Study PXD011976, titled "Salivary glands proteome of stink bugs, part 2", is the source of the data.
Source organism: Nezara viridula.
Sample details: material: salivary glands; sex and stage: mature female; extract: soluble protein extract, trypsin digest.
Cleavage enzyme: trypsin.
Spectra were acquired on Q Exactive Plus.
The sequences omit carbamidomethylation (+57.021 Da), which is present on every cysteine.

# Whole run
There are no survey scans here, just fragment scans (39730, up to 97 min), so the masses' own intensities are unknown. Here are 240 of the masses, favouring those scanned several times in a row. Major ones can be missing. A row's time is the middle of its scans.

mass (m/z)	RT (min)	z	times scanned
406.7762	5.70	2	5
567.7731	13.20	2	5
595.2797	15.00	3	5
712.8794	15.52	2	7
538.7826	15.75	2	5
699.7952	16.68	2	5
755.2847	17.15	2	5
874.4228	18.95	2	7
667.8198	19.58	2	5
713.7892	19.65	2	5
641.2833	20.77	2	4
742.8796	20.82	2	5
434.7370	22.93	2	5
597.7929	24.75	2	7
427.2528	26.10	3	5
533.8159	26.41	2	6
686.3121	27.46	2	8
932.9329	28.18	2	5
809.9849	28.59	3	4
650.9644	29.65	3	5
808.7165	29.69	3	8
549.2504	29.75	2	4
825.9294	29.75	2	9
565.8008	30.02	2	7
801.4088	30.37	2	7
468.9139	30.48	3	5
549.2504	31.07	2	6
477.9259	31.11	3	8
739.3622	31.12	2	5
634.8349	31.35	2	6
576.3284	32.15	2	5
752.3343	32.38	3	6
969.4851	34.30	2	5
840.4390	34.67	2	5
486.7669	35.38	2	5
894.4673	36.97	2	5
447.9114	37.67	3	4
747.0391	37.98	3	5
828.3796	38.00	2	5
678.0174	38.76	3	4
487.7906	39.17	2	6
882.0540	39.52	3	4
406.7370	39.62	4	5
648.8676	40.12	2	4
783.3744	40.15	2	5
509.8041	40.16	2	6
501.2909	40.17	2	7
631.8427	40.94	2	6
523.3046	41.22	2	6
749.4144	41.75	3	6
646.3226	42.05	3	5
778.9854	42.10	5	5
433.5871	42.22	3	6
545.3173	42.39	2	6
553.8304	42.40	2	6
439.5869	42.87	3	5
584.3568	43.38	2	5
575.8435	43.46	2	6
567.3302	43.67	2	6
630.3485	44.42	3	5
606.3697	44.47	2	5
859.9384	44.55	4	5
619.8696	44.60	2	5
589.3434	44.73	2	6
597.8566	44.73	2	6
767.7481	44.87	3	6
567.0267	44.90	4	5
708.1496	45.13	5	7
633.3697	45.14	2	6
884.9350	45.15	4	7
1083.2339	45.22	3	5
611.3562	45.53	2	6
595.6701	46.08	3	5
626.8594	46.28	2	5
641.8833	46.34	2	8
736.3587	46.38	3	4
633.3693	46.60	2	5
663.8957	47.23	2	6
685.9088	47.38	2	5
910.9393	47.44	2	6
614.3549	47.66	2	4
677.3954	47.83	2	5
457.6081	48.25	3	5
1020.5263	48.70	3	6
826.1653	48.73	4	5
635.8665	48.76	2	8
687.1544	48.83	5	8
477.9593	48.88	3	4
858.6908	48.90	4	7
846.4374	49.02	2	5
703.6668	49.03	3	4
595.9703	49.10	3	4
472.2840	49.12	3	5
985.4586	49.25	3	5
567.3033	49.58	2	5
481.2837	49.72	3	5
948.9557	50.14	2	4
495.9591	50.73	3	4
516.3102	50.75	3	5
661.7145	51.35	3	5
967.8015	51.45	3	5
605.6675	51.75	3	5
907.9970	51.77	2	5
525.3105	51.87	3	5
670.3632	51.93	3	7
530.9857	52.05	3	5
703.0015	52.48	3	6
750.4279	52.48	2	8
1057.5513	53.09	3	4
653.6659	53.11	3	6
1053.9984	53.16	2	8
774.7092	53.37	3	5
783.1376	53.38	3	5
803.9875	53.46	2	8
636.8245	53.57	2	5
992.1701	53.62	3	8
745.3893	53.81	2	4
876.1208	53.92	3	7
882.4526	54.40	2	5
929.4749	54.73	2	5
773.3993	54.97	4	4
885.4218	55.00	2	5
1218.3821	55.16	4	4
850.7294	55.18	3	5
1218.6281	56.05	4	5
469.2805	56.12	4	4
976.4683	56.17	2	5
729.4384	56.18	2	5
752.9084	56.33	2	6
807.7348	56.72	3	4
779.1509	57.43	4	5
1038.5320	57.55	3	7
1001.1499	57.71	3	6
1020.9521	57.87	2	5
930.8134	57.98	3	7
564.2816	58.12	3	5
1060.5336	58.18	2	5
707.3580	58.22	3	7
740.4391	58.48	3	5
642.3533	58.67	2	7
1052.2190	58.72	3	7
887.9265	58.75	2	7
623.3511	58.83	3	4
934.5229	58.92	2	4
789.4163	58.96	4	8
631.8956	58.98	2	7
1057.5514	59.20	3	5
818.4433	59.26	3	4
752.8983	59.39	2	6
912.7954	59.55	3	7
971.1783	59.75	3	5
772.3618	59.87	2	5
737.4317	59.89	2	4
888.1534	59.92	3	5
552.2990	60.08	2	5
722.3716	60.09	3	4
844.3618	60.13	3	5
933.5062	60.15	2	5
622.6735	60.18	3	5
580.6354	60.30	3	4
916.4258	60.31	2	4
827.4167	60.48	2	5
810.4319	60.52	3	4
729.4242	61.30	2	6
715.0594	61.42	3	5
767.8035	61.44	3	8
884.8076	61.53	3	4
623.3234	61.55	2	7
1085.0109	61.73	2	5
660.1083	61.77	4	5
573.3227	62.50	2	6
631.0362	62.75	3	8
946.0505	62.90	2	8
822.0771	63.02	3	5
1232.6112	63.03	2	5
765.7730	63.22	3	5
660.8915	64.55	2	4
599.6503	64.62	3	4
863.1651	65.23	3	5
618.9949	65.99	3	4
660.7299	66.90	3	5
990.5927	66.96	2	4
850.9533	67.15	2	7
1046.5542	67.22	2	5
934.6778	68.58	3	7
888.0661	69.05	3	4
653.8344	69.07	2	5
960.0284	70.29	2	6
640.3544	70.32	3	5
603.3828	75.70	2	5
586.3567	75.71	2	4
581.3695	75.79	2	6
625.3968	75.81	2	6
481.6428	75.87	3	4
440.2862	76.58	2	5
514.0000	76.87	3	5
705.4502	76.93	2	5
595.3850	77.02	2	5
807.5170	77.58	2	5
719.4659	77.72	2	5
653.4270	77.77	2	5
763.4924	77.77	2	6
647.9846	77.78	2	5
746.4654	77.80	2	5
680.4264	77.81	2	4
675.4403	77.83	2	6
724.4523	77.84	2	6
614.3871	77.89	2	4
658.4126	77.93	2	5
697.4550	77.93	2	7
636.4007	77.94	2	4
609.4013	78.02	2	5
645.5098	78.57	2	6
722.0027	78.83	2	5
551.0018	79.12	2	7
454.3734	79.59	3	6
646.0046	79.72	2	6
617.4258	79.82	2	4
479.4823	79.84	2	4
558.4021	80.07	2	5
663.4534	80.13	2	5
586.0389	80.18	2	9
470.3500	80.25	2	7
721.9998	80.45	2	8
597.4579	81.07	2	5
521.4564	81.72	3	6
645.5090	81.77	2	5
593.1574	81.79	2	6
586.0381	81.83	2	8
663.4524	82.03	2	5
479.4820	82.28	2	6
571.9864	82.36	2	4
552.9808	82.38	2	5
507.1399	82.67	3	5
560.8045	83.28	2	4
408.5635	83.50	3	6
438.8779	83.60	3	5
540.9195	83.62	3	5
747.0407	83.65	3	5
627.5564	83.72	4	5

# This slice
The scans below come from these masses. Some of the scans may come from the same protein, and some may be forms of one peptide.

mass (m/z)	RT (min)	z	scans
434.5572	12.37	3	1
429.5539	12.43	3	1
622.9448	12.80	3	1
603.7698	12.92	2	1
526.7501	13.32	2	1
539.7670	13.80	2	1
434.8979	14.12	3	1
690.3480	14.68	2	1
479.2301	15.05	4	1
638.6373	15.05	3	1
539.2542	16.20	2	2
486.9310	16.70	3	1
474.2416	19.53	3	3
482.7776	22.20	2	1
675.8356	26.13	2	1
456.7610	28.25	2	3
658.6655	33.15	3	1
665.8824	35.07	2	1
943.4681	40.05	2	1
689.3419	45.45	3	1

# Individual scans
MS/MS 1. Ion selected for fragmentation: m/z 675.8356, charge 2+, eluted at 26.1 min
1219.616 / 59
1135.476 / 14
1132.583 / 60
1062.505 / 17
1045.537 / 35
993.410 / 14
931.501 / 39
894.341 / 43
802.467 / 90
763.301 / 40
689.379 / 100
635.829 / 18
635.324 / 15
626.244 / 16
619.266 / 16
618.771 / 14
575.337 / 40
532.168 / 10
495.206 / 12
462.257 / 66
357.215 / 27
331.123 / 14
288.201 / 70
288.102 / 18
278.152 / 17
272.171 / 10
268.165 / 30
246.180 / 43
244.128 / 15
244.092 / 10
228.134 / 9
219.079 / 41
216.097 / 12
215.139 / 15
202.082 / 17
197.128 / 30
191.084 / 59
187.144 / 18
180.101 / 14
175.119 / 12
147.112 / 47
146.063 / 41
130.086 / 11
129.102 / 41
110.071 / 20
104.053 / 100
What each peak is: y1 +K at 147.112, y2 +V at 246.180, y4 +SE at 462.257, y5 +I at 575.337, y6 +N at 689.379, y7 +I at 802.467, y8 +E at 931.501, y9 +N at 1045.537, y10 +S at 1132.583, y11 +S at 1219.616, b2 +MS at 219.079, y1-18 at 129.102, y1-17 at 130.086, y3-18 at 357.215, b3-18 at 288.102, b5-17 at 532.168, a2 at 191.084, internal SN at 202.082, internal NE-28 at 216.097, internal IN at 228.134, internal NE at 244.092, internal SNE at 331.123, Imm-M at 104.053
Candidate: MSSNEINISEVK
Estimated probability: 90%
Source protein: Microtubule-associated protein futsch (NEZAVI_LOCUS12962, A0A9P0MW33)

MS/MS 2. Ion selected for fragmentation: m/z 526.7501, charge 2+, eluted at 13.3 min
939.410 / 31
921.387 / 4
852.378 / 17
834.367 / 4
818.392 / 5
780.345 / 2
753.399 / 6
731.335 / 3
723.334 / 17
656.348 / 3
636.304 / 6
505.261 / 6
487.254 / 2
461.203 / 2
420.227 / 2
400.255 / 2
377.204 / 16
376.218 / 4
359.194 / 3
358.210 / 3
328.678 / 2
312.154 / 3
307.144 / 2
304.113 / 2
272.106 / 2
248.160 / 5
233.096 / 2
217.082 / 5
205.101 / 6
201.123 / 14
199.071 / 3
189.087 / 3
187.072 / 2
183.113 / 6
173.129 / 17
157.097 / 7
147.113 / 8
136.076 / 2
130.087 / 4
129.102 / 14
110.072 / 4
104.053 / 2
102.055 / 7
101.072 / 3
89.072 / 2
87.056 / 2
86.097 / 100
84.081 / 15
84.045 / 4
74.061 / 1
What each peak is: y1 +K at 147.113, y2 +T at 248.160, y3 +Q at 376.218, y4 +E at 505.261, y5 +M at 636.304, y6 +S at 723.334, y7 +E at 852.378, y8 +S at 939.410, b2 +IS at 201.123, y1-18 at 129.102, y1-17 at 130.087, y3-18 at 358.210, y3-17 at 359.194, y4-18 at 487.254, y7-18 at 834.367, y8-18^2 at 461.203, b2-18 at 183.113, b3-18 at 312.154, a2 at 173.129, internal SE-28 at 189.087, internal SE-18 at 199.071, internal SE at 217.082, internal SES at 304.113, Imm-T at 74.061, Imm-E-18 at 84.045, Imm-K-17 at 84.081, Imm-L/I at 86.097, Imm-Q at 101.072, Imm-E at 102.055, Imm-M at 104.053
Candidate: ISESMEQTK
Estimated probability: 99%
Source protein: Microtubule-associated protein futsch (NEZAVI_LOCUS12962, A0A9P0MW33)

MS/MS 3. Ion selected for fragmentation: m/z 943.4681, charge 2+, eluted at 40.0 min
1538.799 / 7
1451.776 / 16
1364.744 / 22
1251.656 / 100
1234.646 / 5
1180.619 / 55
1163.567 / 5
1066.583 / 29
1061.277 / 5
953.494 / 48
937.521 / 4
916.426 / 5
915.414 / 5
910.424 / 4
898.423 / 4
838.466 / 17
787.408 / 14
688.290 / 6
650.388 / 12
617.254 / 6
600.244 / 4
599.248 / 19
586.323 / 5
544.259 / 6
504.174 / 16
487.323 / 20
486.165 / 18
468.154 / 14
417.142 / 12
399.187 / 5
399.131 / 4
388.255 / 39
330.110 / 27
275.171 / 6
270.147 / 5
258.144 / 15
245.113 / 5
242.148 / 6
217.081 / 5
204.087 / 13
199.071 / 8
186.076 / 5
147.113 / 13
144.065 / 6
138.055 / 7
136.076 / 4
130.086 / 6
What each peak is: y1 +K at 147.113, y2 +Q at 275.171, y3 +L at 388.255, y4 +V at 487.323, y5 +Y at 650.388, y7 +ST at 838.466, y8 +D at 953.494, y9 +L at 1066.583, y10 +N at 1180.619, y11 +A at 1251.656, y12 +I at 1364.744, y13 +S at 1451.776, y14 +S at 1538.799, b2 +ES at 217.081, y1-17 at 130.086, y2-17 at 258.144, b2-18 at 199.071, b3-18 at 330.110, b4-18 at 417.142, b5-18 at 504.174, b6-18 at 617.254, b7-18 at 688.290, internal LQ at 242.148, Imm-Y at 136.076
Candidate: ESMSSIANLDSTYVLQK
Estimated probability: 99%
Source protein: Microtubule-associated protein futsch (NEZAVI_LOCUS12962, A0A9P0MW33)

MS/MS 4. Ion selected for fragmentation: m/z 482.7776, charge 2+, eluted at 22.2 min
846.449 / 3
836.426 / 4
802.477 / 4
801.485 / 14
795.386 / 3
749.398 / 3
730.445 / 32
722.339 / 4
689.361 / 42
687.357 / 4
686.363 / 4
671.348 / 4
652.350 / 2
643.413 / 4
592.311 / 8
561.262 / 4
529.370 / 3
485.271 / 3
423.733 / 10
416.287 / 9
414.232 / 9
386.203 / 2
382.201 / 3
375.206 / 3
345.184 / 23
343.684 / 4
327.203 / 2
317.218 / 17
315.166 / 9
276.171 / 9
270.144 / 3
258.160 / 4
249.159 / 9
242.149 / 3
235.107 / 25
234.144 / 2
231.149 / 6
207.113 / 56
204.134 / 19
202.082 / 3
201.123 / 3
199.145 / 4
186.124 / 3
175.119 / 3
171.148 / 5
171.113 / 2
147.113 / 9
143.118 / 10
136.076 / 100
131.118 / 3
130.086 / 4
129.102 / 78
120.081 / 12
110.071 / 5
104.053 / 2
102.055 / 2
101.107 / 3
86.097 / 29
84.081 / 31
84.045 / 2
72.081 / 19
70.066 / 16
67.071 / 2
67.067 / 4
What each peak is: y1 +K at 147.113, y2 +G at 204.134, y3 +I at 317.218, y4 +V at 416.287, y5 +I at 529.370, y6 +N at 643.413, y7 +S at 730.445, y8 +A at 801.485, b2 +YA at 235.107, y1-18 at 129.102, y1-17 at 130.086, y2-18 at 186.124, a2 at 207.113, internal IG-28 at 143.118, internal IG at 171.113, internal SN at 202.082, internal SNI at 315.166, internal NIV at 327.203, internal ASNI at 386.203, internal SNIV at 414.232, Imm-V at 72.081, Imm-K-17 at 84.081, Imm-L/I at 86.097, Imm-K at 101.107, Imm-Y at 136.076
Candidate: YASNIVIGK
Estimated probability: 99%
Source protein: Microtubule-associated protein futsch (NEZAVI_LOCUS12962, A0A9P0MW33)

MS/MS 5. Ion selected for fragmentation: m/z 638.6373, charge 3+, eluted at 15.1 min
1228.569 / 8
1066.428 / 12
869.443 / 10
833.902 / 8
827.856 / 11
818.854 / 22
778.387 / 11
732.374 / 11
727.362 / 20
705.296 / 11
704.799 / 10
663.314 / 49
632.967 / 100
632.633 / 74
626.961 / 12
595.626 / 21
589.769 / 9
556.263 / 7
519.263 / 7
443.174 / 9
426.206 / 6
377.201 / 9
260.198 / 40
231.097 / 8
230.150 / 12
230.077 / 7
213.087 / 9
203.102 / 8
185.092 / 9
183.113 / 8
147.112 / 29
What each peak is: y1 +K at 147.112, y2 +I at 260.198, y6 at 732.374, y7 +H at 869.443, y10 +TEE at 1228.569, y11^2 +P at 663.314, y12^2 +K at 727.362, y15^3 +TET at 595.626, b2 +ET at 231.097, b14^2 at 827.856, b2-18 at 213.087, b4-18 at 443.174, b12-18^2 at 704.799, b14-18^2 at 818.854, a2 at 203.102, precursor-18^3 at 632.633, internal TK at 230.150, precursor-18^3 isotope at 632.967, b12-18^2 isotope at 705.296
Candidate: ETETKPTEEHDEVEIK
Estimated probability: 99%
Source protein: Microtubule-associated protein futsch (NEZAVI_LOCUS12962, A0A9P0MW33)

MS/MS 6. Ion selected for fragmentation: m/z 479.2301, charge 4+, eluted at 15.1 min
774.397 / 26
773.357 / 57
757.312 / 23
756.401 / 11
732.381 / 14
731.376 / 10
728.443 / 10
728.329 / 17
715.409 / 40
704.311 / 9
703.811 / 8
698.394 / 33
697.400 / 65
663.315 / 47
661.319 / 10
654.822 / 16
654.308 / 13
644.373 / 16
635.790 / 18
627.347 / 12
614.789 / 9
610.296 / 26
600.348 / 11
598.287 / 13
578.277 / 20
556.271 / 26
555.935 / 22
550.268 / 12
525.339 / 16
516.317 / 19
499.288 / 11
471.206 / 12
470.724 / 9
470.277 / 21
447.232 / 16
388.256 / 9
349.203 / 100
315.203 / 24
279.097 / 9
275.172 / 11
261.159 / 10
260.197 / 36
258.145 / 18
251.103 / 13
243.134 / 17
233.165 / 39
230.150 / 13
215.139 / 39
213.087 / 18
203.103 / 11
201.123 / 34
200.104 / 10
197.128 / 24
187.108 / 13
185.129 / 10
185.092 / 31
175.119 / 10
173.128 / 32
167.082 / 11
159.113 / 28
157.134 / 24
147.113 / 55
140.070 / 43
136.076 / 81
Same neutral mass as scan 5, in a different charge state and at about the same time. Recurring here: scan 5's y1, y2, y6 and y11^2.
What each peak is: y1 +K at 147.113, y2 +I at 260.197, y6 at 732.381, y10^2 at 614.789, y11^2 +P at 663.315, y11-18^2 at 654.308, b2-18 at 213.087, a2 at 203.103
Candidate: ETETKPTEEHDEVEIK
Estimated probability: 90%
Source protein: Microtubule-associated protein futsch (NEZAVI_LOCUS12962, A0A9P0MW33)
Probable second peptide in the scan: ELAQQIQK/2 at m/z 479.27, with b2 at 243.134, y2 at 275.172, y3 at 388.256, y4 at 516.317, y5 at 644.373, y6 at 715.409

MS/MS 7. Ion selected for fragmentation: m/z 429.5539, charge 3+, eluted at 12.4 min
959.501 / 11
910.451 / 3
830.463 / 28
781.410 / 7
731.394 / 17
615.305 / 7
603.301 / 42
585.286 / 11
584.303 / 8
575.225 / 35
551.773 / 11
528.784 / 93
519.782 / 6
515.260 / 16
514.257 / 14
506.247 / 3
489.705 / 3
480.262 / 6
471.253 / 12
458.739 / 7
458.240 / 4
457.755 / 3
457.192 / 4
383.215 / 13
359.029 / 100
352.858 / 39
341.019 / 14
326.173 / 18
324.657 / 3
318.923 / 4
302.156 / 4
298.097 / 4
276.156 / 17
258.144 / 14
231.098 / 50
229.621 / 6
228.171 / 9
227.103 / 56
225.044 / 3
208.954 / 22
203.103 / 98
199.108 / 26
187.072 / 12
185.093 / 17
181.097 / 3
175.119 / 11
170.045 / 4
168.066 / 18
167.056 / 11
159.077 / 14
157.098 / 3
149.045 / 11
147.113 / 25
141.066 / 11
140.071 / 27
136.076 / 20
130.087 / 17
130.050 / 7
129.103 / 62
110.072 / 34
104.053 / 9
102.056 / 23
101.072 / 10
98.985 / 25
What each peak is: y1 +K at 147.113, y2 +E at 276.156, y3^2 +E at 203.103, y4 +T at 506.247, y5 +P at 603.301, y5^2 at 302.156, y6 +K at 731.394, y7 +V at 830.463, y8 +E at 959.501, y9^2 +P at 528.784, y9^3 at 352.858, b2 +TE at 231.098, b4 +PE at 457.192, b7 +VKP at 781.410, y1-18 at 129.103, y1-17 at 130.087, y2-18 at 258.144, y5-18 at 585.286, y8-18^2 at 471.253, y9-18^2 at 519.782, y10-18^2 at 584.303, internal PEV at 326.173, Imm-E at 102.056
Candidate: TEPEVKPTEEK
Estimated probability: 99%
Source protein: Microtubule-associated protein futsch (NEZAVI_LOCUS12962, A0A9P0MW33)

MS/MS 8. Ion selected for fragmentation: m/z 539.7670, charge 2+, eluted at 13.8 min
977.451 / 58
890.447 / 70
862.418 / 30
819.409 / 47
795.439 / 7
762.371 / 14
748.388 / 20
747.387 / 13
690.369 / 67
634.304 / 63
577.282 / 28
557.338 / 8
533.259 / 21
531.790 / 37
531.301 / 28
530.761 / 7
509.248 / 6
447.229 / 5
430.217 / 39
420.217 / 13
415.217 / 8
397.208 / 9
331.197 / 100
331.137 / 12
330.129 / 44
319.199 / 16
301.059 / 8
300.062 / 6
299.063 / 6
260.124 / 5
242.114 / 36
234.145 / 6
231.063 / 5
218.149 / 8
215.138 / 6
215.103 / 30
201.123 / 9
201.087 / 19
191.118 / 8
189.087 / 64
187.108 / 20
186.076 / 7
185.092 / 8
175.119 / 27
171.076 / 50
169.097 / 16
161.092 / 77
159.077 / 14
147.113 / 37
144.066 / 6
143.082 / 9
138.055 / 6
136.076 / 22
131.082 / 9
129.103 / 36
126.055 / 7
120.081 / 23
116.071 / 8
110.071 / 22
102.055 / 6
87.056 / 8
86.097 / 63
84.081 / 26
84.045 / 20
What each peak is: y1 +K at 147.113, y2 +A at 218.149, y3 +T at 319.199, y5 +EE at 577.282, y6 +L at 690.369, y7 +E at 819.409, y8 +A at 890.447, b2 +TS at 189.087, b3 +A at 260.124, y1-18 at 129.103, y2-17 at 201.123, b2-18 at 171.076, b3-18 at 242.114, a2 at 161.092, precursor-18^2 at 530.761, Imm-E-18 at 84.045, Imm-K-17 at 84.081, Imm-L/I at 86.097, Imm-E at 102.055
Candidate: TSAELEETAK
Estimated probability: 99%
Source protein: Microtubule-associated protein futsch (NEZAVI_LOCUS12962, A0A9P0MW33)
Probable second peptide in the scan: VNDITSDPSK/2 at m/z 538.27, with y2 at 234.145, y3 at 331.197, y5 at 533.259, y6 at 634.304, y7 at 747.387, y8 at 862.418

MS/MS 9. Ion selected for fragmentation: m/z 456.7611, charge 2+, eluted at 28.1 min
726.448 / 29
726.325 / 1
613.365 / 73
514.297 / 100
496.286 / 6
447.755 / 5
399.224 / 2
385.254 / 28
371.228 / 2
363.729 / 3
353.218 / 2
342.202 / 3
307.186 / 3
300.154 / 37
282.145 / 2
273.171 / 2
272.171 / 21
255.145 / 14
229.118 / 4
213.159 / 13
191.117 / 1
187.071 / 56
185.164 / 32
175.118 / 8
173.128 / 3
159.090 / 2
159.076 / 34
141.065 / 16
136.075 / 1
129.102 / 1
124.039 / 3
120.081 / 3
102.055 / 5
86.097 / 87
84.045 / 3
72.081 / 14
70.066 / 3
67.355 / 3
What each peak is: none made
Candidate: unassigned

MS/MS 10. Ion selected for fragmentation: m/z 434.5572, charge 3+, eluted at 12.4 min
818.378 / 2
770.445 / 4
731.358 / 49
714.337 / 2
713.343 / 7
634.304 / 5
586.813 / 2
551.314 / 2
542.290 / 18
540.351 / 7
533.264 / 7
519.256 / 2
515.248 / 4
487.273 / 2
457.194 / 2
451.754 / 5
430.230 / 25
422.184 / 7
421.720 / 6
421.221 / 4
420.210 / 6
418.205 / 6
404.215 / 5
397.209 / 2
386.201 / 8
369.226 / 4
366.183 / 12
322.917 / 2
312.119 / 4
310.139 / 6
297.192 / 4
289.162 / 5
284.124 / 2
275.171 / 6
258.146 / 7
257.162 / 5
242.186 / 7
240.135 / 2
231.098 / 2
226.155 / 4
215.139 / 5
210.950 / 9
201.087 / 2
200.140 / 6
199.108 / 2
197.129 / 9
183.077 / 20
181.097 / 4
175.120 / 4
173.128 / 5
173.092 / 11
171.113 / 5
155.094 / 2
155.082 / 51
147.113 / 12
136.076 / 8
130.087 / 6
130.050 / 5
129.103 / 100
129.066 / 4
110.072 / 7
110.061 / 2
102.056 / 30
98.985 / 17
What each peak is: y1 +K at 147.113, y2 +Q at 275.171, y3 +E at 404.215, y5 +TE at 634.304, y6 +P at 731.358, y6^2 at 366.183, y7^2 +K at 430.230, y10^2 +AEI at 586.813, b2 +EA at 201.087, y1-18 at 129.103, y1-17 at 130.087, y2-18 at 257.162, y2-17 at 258.146, y3-18 at 386.201, y4-18 at 515.248, y6-18 at 713.343, y6-17 at 714.337, y7-18^2 at 421.221, y7-17^2 at 421.720, y9-18^2 at 542.290, b2-18 at 183.077, b3-18 at 312.119, a1 at 102.056, a2 at 173.092, internal PT-28 at 171.113, internal PT-18 at 181.097, internal PT at 199.108, internal KP at 226.155, internal TE at 231.098, internal IK at 242.186, internal PTEE at 457.194
Candidate: EAEIKPTEEQK
Estimated probability: 99%
Source protein: Microtubule-associated protein futsch (NEZAVI_LOCUS12962, A0A9P0MW33)

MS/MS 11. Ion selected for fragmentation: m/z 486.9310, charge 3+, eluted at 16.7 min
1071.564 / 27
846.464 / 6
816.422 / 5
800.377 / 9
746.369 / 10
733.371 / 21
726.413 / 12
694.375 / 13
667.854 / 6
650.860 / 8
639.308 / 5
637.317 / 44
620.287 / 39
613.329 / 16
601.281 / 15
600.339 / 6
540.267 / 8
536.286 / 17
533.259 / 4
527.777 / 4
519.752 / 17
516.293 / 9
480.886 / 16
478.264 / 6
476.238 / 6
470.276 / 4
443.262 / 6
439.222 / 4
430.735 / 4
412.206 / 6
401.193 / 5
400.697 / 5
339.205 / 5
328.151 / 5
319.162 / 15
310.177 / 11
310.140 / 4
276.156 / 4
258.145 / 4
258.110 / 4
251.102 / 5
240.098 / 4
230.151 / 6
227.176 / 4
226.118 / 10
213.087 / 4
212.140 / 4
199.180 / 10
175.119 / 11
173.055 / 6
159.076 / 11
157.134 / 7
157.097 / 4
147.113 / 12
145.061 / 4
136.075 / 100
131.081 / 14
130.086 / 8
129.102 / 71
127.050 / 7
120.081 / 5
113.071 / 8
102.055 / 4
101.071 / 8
What each peak is: y1 +K at 147.113, y2 +E at 276.156, y4 +EQ at 533.259, y5 +S at 620.287, y6 +L at 733.371, y7 +I at 846.464, y9 +PQ at 1071.564, y9^2 at 536.286, y10^2 +K at 600.339, y11^2 +T at 650.860, y12^2 +S at 694.375, b2 +AS at 159.076, b6 at 613.329, b7 +I at 726.413, y1-18 at 129.102, y1-17 at 130.086, y2-18 at 258.145, y9-17^2 at 527.777, a2 at 131.081, Imm-Q at 101.071, Imm-E at 102.055
Candidate: ASTKPQILSEQEK
Estimated probability: 99%
Source protein: Microtubule-associated protein futsch (NEZAVI_LOCUS12962, A0A9P0MW33)

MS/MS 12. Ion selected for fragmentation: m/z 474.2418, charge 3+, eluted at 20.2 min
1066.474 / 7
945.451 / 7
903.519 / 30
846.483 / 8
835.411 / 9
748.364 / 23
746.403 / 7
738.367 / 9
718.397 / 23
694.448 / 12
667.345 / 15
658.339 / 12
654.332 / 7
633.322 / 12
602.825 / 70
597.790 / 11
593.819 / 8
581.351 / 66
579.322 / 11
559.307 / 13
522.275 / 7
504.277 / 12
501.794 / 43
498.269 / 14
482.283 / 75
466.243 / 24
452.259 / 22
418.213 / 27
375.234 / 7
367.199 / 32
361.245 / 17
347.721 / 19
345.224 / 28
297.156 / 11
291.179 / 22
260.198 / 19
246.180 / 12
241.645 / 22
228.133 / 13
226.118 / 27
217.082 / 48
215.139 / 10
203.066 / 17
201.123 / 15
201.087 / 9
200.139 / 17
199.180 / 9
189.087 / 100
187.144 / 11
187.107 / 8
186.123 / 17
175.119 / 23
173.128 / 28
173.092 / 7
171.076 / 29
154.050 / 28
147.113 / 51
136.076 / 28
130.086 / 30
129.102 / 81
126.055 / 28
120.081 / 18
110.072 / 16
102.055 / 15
What each peak is: y1 +K at 147.113, y2 +L at 260.198, y3 +T at 361.245, y6 +DEI at 718.397, y8 +GK at 903.519, y8^2 at 452.259, y9^2 +V at 501.794, y10^2 +D at 559.307, y11^2 +S at 602.825, y12^2 +E at 667.345, b2 +SE at 217.082, y1-18 at 129.102, y1-17 at 130.086, y11-18^2 at 593.819, y12-18^2 at 658.339, a2 at 189.087, Imm-E at 102.055
Candidate: SESDVGKDEITLK
Estimated probability: 99%
Source protein: Microtubule-associated protein futsch (NEZAVI_LOCUS12962, A0A9P0MW33)

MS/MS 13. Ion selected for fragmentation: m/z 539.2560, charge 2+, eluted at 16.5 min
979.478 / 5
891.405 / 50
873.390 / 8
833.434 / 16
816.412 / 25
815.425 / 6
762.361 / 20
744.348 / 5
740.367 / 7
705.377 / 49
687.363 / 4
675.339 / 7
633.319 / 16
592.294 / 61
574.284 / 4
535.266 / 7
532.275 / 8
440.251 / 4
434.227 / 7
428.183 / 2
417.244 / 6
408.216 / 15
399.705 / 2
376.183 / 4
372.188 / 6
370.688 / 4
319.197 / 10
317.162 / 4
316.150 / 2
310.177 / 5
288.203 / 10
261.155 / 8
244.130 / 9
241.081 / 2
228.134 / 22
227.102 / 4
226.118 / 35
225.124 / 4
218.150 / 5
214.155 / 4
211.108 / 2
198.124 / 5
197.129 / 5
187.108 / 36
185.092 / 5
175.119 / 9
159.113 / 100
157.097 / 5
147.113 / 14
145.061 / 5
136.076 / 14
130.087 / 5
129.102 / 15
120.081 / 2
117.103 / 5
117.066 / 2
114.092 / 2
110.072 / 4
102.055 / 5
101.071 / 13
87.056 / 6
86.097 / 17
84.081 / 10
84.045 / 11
What each peak is: y1 +R at 175.119, y2 +L at 288.203, y3 +E at 417.244, y4 +D at 532.275, y5 +T at 633.319, y5^2 at 317.162, y6 +E at 762.361, y7 +E at 891.405, b2 +SV at 187.108, b3 +E at 316.150, y6-18 at 744.348, y7-18 at 873.390, a2 at 159.113, Imm-E-18 at 84.045, Imm-L/I at 86.097, Imm-E at 102.055
Candidate: SVEETDELR
Estimated probability: 99%
Source protein: Microtubule-associated protein futsch (NEZAVI_LOCUS12962, A0A9P0MW33)

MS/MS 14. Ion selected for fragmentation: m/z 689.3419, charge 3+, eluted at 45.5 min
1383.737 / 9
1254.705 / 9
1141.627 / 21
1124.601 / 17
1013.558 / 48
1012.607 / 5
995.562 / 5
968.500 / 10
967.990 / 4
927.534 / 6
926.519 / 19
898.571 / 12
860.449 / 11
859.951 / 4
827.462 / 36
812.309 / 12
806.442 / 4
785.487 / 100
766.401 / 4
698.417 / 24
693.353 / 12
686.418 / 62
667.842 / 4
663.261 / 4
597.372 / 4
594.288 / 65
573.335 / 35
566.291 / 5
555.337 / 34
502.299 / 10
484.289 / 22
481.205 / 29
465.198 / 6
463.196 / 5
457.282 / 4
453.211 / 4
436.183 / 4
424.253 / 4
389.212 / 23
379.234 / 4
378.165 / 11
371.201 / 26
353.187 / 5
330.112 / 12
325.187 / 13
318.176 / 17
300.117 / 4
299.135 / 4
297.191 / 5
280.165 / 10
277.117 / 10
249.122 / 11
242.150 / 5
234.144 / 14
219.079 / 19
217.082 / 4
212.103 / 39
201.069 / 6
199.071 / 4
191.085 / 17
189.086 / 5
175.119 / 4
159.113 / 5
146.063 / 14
What each peak is: y2 +SK at 234.144, y3 +H at 371.201, y4 +I at 484.289, y5 +I at 597.372, y6 +T at 698.417, y7 +E at 827.462, y8 +V at 926.519, y9 +S at 1013.558, y10 +Q at 1141.627, y11 +I at 1254.705, y12 +E at 1383.737, y15^2 +STF at 859.951, y17^2 +SE at 967.990, b2 +MS at 219.079, b7 at 812.309, y3-18 at 353.187, y9-18 at 995.562, y10-17 at 1124.601, b2-18 at 201.069, b3-18 at 330.112, a2 at 191.085, internal TFE at 378.165, internal ESTF at 465.198
Candidate: MSESTFEIQSVETIIHSK
Estimated probability: 99%
Source protein: Microtubule-associated protein futsch (NEZAVI_LOCUS12962, A0A9P0MW33)

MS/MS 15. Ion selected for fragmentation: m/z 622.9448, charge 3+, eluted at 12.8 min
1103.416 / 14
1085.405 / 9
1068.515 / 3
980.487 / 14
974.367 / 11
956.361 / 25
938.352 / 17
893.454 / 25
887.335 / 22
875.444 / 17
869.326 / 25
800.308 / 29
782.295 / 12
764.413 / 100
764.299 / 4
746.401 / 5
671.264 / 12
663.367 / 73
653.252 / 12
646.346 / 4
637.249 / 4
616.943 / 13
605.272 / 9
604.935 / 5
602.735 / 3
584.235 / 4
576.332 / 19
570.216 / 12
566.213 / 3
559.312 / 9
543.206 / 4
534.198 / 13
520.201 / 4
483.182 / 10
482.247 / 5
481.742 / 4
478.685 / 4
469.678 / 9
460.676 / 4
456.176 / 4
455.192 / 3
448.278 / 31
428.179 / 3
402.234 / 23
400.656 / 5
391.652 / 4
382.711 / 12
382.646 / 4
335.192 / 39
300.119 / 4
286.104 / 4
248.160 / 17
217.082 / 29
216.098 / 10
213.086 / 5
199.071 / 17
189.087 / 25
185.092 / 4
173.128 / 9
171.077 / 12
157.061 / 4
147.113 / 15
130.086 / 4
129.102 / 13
What each peak is: y1 +K at 147.113, y2 +T at 248.160, y3 +S at 335.192, y4 +L at 448.278, y5 +Q at 576.332, y6 +S at 663.367, y7 +T at 764.413, y7^2 at 382.711, y8 +E at 893.454, y9 +S at 980.487, b2 +SE at 217.082, b4 +EH at 483.182, b5 +S at 570.216, b6 +T at 671.264, b7 +E at 800.308, b7^2 at 400.656, b8 +S at 887.335, b9 +S at 974.367, b10 +E at 1103.416, b11^2 +T at 602.735, y1-18 at 129.102, y1-17 at 130.086, y5-17 at 559.312, y6-17 at 646.346, y7-18 at 746.401, y8-18 at 875.444, y9-18^2 at 481.742, b2-18 at 199.071, b6-18 at 653.252, b7-18 at 782.295, b7-18^2 at 391.652, b8-18 at 869.326, b9-18 at 956.361, b9-18^2 at 478.685, b10-18 at 1085.405, b10-18^2 at 543.206, b12-18^2 at 637.249, a2 at 189.087, precursor-18^3 at 616.943, internal SQ at 216.098, y9-18^2 isotope at 482.247
Candidate: SEEHSTESSETSQLSTK
Estimated probability: 99%
Source protein: Microtubule-associated protein futsch (NEZAVI_LOCUS12962, A0A9P0MW33)

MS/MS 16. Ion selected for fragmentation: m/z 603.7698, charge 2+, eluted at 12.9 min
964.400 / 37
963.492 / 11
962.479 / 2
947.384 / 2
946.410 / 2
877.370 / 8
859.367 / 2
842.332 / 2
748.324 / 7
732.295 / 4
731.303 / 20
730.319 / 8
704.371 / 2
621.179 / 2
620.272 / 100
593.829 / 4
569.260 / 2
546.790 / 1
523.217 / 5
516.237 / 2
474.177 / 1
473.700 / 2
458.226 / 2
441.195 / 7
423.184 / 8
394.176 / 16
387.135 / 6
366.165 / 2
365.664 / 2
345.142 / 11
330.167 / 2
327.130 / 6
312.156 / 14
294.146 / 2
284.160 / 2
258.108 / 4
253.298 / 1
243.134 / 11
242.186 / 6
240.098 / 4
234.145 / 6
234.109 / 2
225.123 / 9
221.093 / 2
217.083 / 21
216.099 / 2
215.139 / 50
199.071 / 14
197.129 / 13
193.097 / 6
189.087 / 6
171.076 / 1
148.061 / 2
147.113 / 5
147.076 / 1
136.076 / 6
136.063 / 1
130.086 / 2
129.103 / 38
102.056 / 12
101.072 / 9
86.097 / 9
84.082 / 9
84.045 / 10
What each peak is: y1 +K at 147.113, y2 +S at 234.145, y3 +C at 394.176, y4 +E at 523.217, y5 +P at 620.272, y6 +Q at 748.324, y7 +E at 877.370, y8 +S at 964.400, b2 +EL at 243.134, b3 +S at 330.167, y1-18 at 129.103, y1-17 at 130.086, y6-18 at 730.319, y6-17 at 731.303, y6-18^2 at 365.664, y7-18 at 859.367, y8-17 at 947.384, y8-18^2 at 473.700, b2-18 at 225.123, b3-18 at 312.156, b4-18 at 441.195, b5-18 at 569.260, a1 at 102.056, a2 at 215.139, internal SE-28 at 189.087, internal SE-18 at 199.071, internal SE at 217.083, internal EQ-18 at 240.098, internal EQ at 258.108, internal SEQ-18 at 327.130, internal SEQ at 345.142, internal PEC at 387.135, internal LSEQ at 458.226, Imm-E-18 at 84.045, Imm-K-17 at 84.082, Imm-L/I at 86.097, Imm-Q at 101.072
Candidate: ELSEQPECSK
Estimated probability: 99%
Source protein: Microtubule-associated protein futsch (NEZAVI_LOCUS12962, A0A9P0MW33)

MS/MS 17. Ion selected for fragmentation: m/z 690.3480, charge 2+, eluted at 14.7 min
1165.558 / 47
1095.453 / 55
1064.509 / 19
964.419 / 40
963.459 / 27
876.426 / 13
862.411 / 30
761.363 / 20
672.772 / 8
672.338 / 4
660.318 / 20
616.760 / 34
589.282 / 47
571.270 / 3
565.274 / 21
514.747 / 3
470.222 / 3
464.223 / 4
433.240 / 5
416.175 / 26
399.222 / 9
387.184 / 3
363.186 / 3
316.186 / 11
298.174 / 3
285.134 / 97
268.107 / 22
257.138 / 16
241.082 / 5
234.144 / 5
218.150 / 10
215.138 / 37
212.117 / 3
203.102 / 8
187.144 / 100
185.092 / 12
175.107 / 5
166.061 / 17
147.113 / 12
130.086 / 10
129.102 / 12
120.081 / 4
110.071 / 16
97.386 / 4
What each peak is: y1 +K at 147.113, y2 +S at 234.144, y3 +E at 363.186, y5 +PE at 589.282, y6 +A at 660.318, y7 +T at 761.363, y8 +T at 862.411, y9 +T at 963.459, y10 +T at 1064.509, y11 +T at 1165.558, b2 +TI at 215.138, b3 +T at 316.186, y1-18 at 129.102, y1-17 at 130.086, y5-18 at 571.270, b3-18 at 298.174, b4-18 at 399.222, a2 at 187.144, internal TT-28 at 175.107, internal TT-18 at 185.092, internal TT at 203.102
Candidate: TITTTTTAPEESK
Estimated probability: 99%
Source protein: Microtubule-associated protein futsch (NEZAVI_LOCUS12962, A0A9P0MW33)
Probable second peptide in the scan: FHMGNCAENTAK/2 at m/z 690.30, with y2 at 218.150, b2 at 285.134, b3 at 416.175, y4 at 433.240, y9 at 964.419, y10 at 1095.453

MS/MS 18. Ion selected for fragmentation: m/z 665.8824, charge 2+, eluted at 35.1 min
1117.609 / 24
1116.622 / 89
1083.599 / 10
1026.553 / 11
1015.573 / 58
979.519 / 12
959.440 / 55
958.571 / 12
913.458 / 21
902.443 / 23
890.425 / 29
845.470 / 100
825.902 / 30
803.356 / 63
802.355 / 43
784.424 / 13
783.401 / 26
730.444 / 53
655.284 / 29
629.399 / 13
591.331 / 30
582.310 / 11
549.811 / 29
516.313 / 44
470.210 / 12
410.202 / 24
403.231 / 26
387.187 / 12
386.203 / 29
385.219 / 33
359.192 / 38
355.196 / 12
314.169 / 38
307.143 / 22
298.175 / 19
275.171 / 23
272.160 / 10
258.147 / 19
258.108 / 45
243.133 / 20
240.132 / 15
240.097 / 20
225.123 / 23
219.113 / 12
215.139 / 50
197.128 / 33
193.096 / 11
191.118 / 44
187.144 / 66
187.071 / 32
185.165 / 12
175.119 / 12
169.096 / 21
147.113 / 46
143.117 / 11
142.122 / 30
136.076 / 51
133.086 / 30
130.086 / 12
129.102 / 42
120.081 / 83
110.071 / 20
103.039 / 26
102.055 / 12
What each peak is: y1 +K at 147.113, y2 +Q at 275.171, y3 +Q at 403.231, y4 +I at 516.313, y5 +L at 629.399, y6 +T at 730.444, y7 +D at 845.470, y9 +GL at 1015.573, y10 +T at 1116.622, b2 +LT at 215.139, y1-18 at 129.102, y1-17 at 130.086, y2-17 at 258.147, y3-18 at 385.219, y3-17 at 386.203, y10-18^2 at 549.811, b2-18 at 197.128, b3-18 at 298.175, b4-18 at 355.196, a2 at 187.144, internal TGL at 272.160, internal TGLD at 387.187
Candidate: LTTGLDTLIQQK
Estimated probability: 99%
Source protein: Microtubule-associated protein futsch (NEZAVI_LOCUS12962, A0A9P0MW33)

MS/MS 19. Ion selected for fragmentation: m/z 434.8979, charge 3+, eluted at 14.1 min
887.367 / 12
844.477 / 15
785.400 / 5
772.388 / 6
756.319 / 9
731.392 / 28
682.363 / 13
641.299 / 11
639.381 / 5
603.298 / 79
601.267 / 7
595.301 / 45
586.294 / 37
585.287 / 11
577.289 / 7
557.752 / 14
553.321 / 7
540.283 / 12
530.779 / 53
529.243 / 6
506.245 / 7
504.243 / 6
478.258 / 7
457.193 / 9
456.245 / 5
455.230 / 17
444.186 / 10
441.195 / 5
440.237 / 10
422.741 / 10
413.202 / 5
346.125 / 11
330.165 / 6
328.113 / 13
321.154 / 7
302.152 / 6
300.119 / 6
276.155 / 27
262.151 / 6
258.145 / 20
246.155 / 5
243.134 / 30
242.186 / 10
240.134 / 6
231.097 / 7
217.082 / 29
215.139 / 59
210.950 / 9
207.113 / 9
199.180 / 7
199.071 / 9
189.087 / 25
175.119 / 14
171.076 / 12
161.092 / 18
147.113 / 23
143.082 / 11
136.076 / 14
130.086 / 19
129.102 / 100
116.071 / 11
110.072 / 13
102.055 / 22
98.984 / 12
What each peak is: y1 +K at 147.113, y2 +E at 276.155, y4 +TE at 506.245, y5 +P at 603.298, y5^2 at 302.152, y6 +K at 731.392, y7 +I at 844.477, y7^2 at 422.741, y9^2 +SE at 530.779, y10^2 +E at 595.301, b2 +IE at 243.134, b3 +S at 330.165, y1-18 at 129.102, y1-17 at 130.086, y2-18 at 258.145, y5-18 at 585.287, y8-18^2 at 478.258, y10-18^2 at 586.294, b4-18 at 441.195, a2 at 215.139, internal ES-28 at 189.087, internal ES-18 at 199.071, internal ES at 217.082, internal TE at 231.097, internal IK at 242.186, internal ESE-18 at 328.113, internal ESE at 346.125, internal KPTE at 456.245, internal PTEE at 457.193, Imm-E at 102.055
Candidate: IESEIKPTEEK
Estimated probability: 99%
Source protein: Microtubule-associated protein futsch (NEZAVI_LOCUS12962, A0A9P0MW33)

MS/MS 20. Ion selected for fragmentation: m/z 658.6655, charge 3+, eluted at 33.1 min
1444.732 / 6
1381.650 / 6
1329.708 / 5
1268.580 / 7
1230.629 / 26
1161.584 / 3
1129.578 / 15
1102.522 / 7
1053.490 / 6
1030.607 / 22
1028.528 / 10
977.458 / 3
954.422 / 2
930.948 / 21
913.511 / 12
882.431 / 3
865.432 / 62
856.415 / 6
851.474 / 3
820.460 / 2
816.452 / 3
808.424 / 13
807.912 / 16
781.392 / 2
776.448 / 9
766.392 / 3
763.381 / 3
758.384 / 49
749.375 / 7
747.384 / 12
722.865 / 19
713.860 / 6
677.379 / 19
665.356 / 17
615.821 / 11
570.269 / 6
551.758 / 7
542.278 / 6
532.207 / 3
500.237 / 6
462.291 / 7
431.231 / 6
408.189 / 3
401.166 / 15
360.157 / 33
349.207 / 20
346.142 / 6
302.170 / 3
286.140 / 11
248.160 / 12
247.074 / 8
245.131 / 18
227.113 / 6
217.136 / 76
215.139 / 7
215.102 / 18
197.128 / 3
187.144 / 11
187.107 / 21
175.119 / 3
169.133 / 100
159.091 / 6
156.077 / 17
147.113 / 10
What each peak is: y1 +K at 147.113, y2 +T at 248.160, y3 +T at 349.207, y4 +I at 462.291, y6 +SQ at 677.379, y7 +V at 776.448, y8 +H at 913.511, y9 +D at 1028.528, y10 +T at 1129.578, y11 +T at 1230.629, y11^2 at 615.821, y12 +V at 1329.708, y12^2 at 665.356, y13 +D at 1444.732, y13^2 at 722.865, y14^2 +A at 758.384, y15^2 +V at 807.912, y16^2 +D at 865.432, y17^2 +M at 930.948, b2 +LM at 245.131, b3 +D at 360.157, y13-18^2 at 713.860, y14-18^2 at 749.375, a2 at 217.136, internal VS at 187.107, internal IT-28 at 187.144, internal IT-18 at 197.128, internal DV at 215.102, internal IT at 215.139, internal MD at 247.074, internal DVA at 286.140, internal VTT at 302.170, internal MDV at 346.142, internal DVAD at 401.166
Candidate: LMDVADVTTDHVSQITTK
Estimated probability: 99%
Source protein: Microtubule-associated protein futsch (NEZAVI_LOCUS12962, A0A9P0MW33)

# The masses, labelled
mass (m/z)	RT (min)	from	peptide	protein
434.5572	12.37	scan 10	EAEIKPTEEQK	Microtubule-associated protein futsch (A0A9P0MW33)
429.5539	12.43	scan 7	TEPEVKPTEEK	Microtubule-associated protein futsch (A0A9P0MW33)
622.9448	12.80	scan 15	SEEHSTESSETSQLSTK	Microtubule-associated protein futsch (A0A9P0MW33)
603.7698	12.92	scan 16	ELSEQPECSK	Microtubule-associated protein futsch (A0A9P0MW33)
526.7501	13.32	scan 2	ISESMEQTK	Microtubule-associated protein futsch (A0A9P0MW33)
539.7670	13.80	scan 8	TSAELEETAK	Microtubule-associated protein futsch (A0A9P0MW33)
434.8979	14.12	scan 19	IESEIKPTEEK	Microtubule-associated protein futsch (A0A9P0MW33)
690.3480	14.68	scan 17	TITTTTTAPEESK	Microtubule-associated protein futsch (A0A9P0MW33)
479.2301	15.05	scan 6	ETETKPTEEHDEVEIK	Microtubule-associated protein futsch (A0A9P0MW33)
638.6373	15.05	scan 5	ETETKPTEEHDEVEIK	Microtubule-associated protein futsch (A0A9P0MW33)
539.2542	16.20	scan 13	SVEETDELR	Microtubule-associated protein futsch (A0A9P0MW33)
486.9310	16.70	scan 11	ASTKPQILSEQEK	Microtubule-associated protein futsch (A0A9P0MW33)
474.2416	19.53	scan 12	SESDVGKDEITLK	Microtubule-associated protein futsch (A0A9P0MW33)
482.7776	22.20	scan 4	YASNIVIGK	Microtubule-associated protein futsch (A0A9P0MW33)
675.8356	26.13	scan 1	MSSNEINISEVK	Microtubule-associated protein futsch (A0A9P0MW33)
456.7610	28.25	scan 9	not assigned	-
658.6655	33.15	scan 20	LMDVADVTTDHVSQITTK	Microtubule-associated protein futsch (A0A9P0MW33)
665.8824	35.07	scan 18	LTTGLDTLIQQK	Microtubule-associated protein futsch (A0A9P0MW33)
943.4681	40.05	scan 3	ESMSSIANLDSTYVLQK	Microtubule-associated protein futsch (A0A9P0MW33)
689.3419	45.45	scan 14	MSESTFEIQSVETIIHSK	Microtubule-associated protein futsch (A0A9P0MW33)

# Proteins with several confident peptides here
- Scans 1, 2, 3, 4, 5, 6, 7, 8, 10, 11, 12, 13, 14, 15, 16, 17, 18, 19 and 20: 18 peptides of Microtubule-associated protein futsch (NEZAVI_LOCUS12962, A0A9P0MW33). These scans cover residues 1891-1900, 1936-1946, 2080-2090, 2178-2188, 2267-2282, 2698-2710, 2801-2809, 3291-3302, 3304-3316, 3489-3505, 3694-3705, 3777-3786, 3943-3951, 4036-4053, 4275-4292, 4316-4332, 4390-4402 and 4775-4783 of its 4923 residues.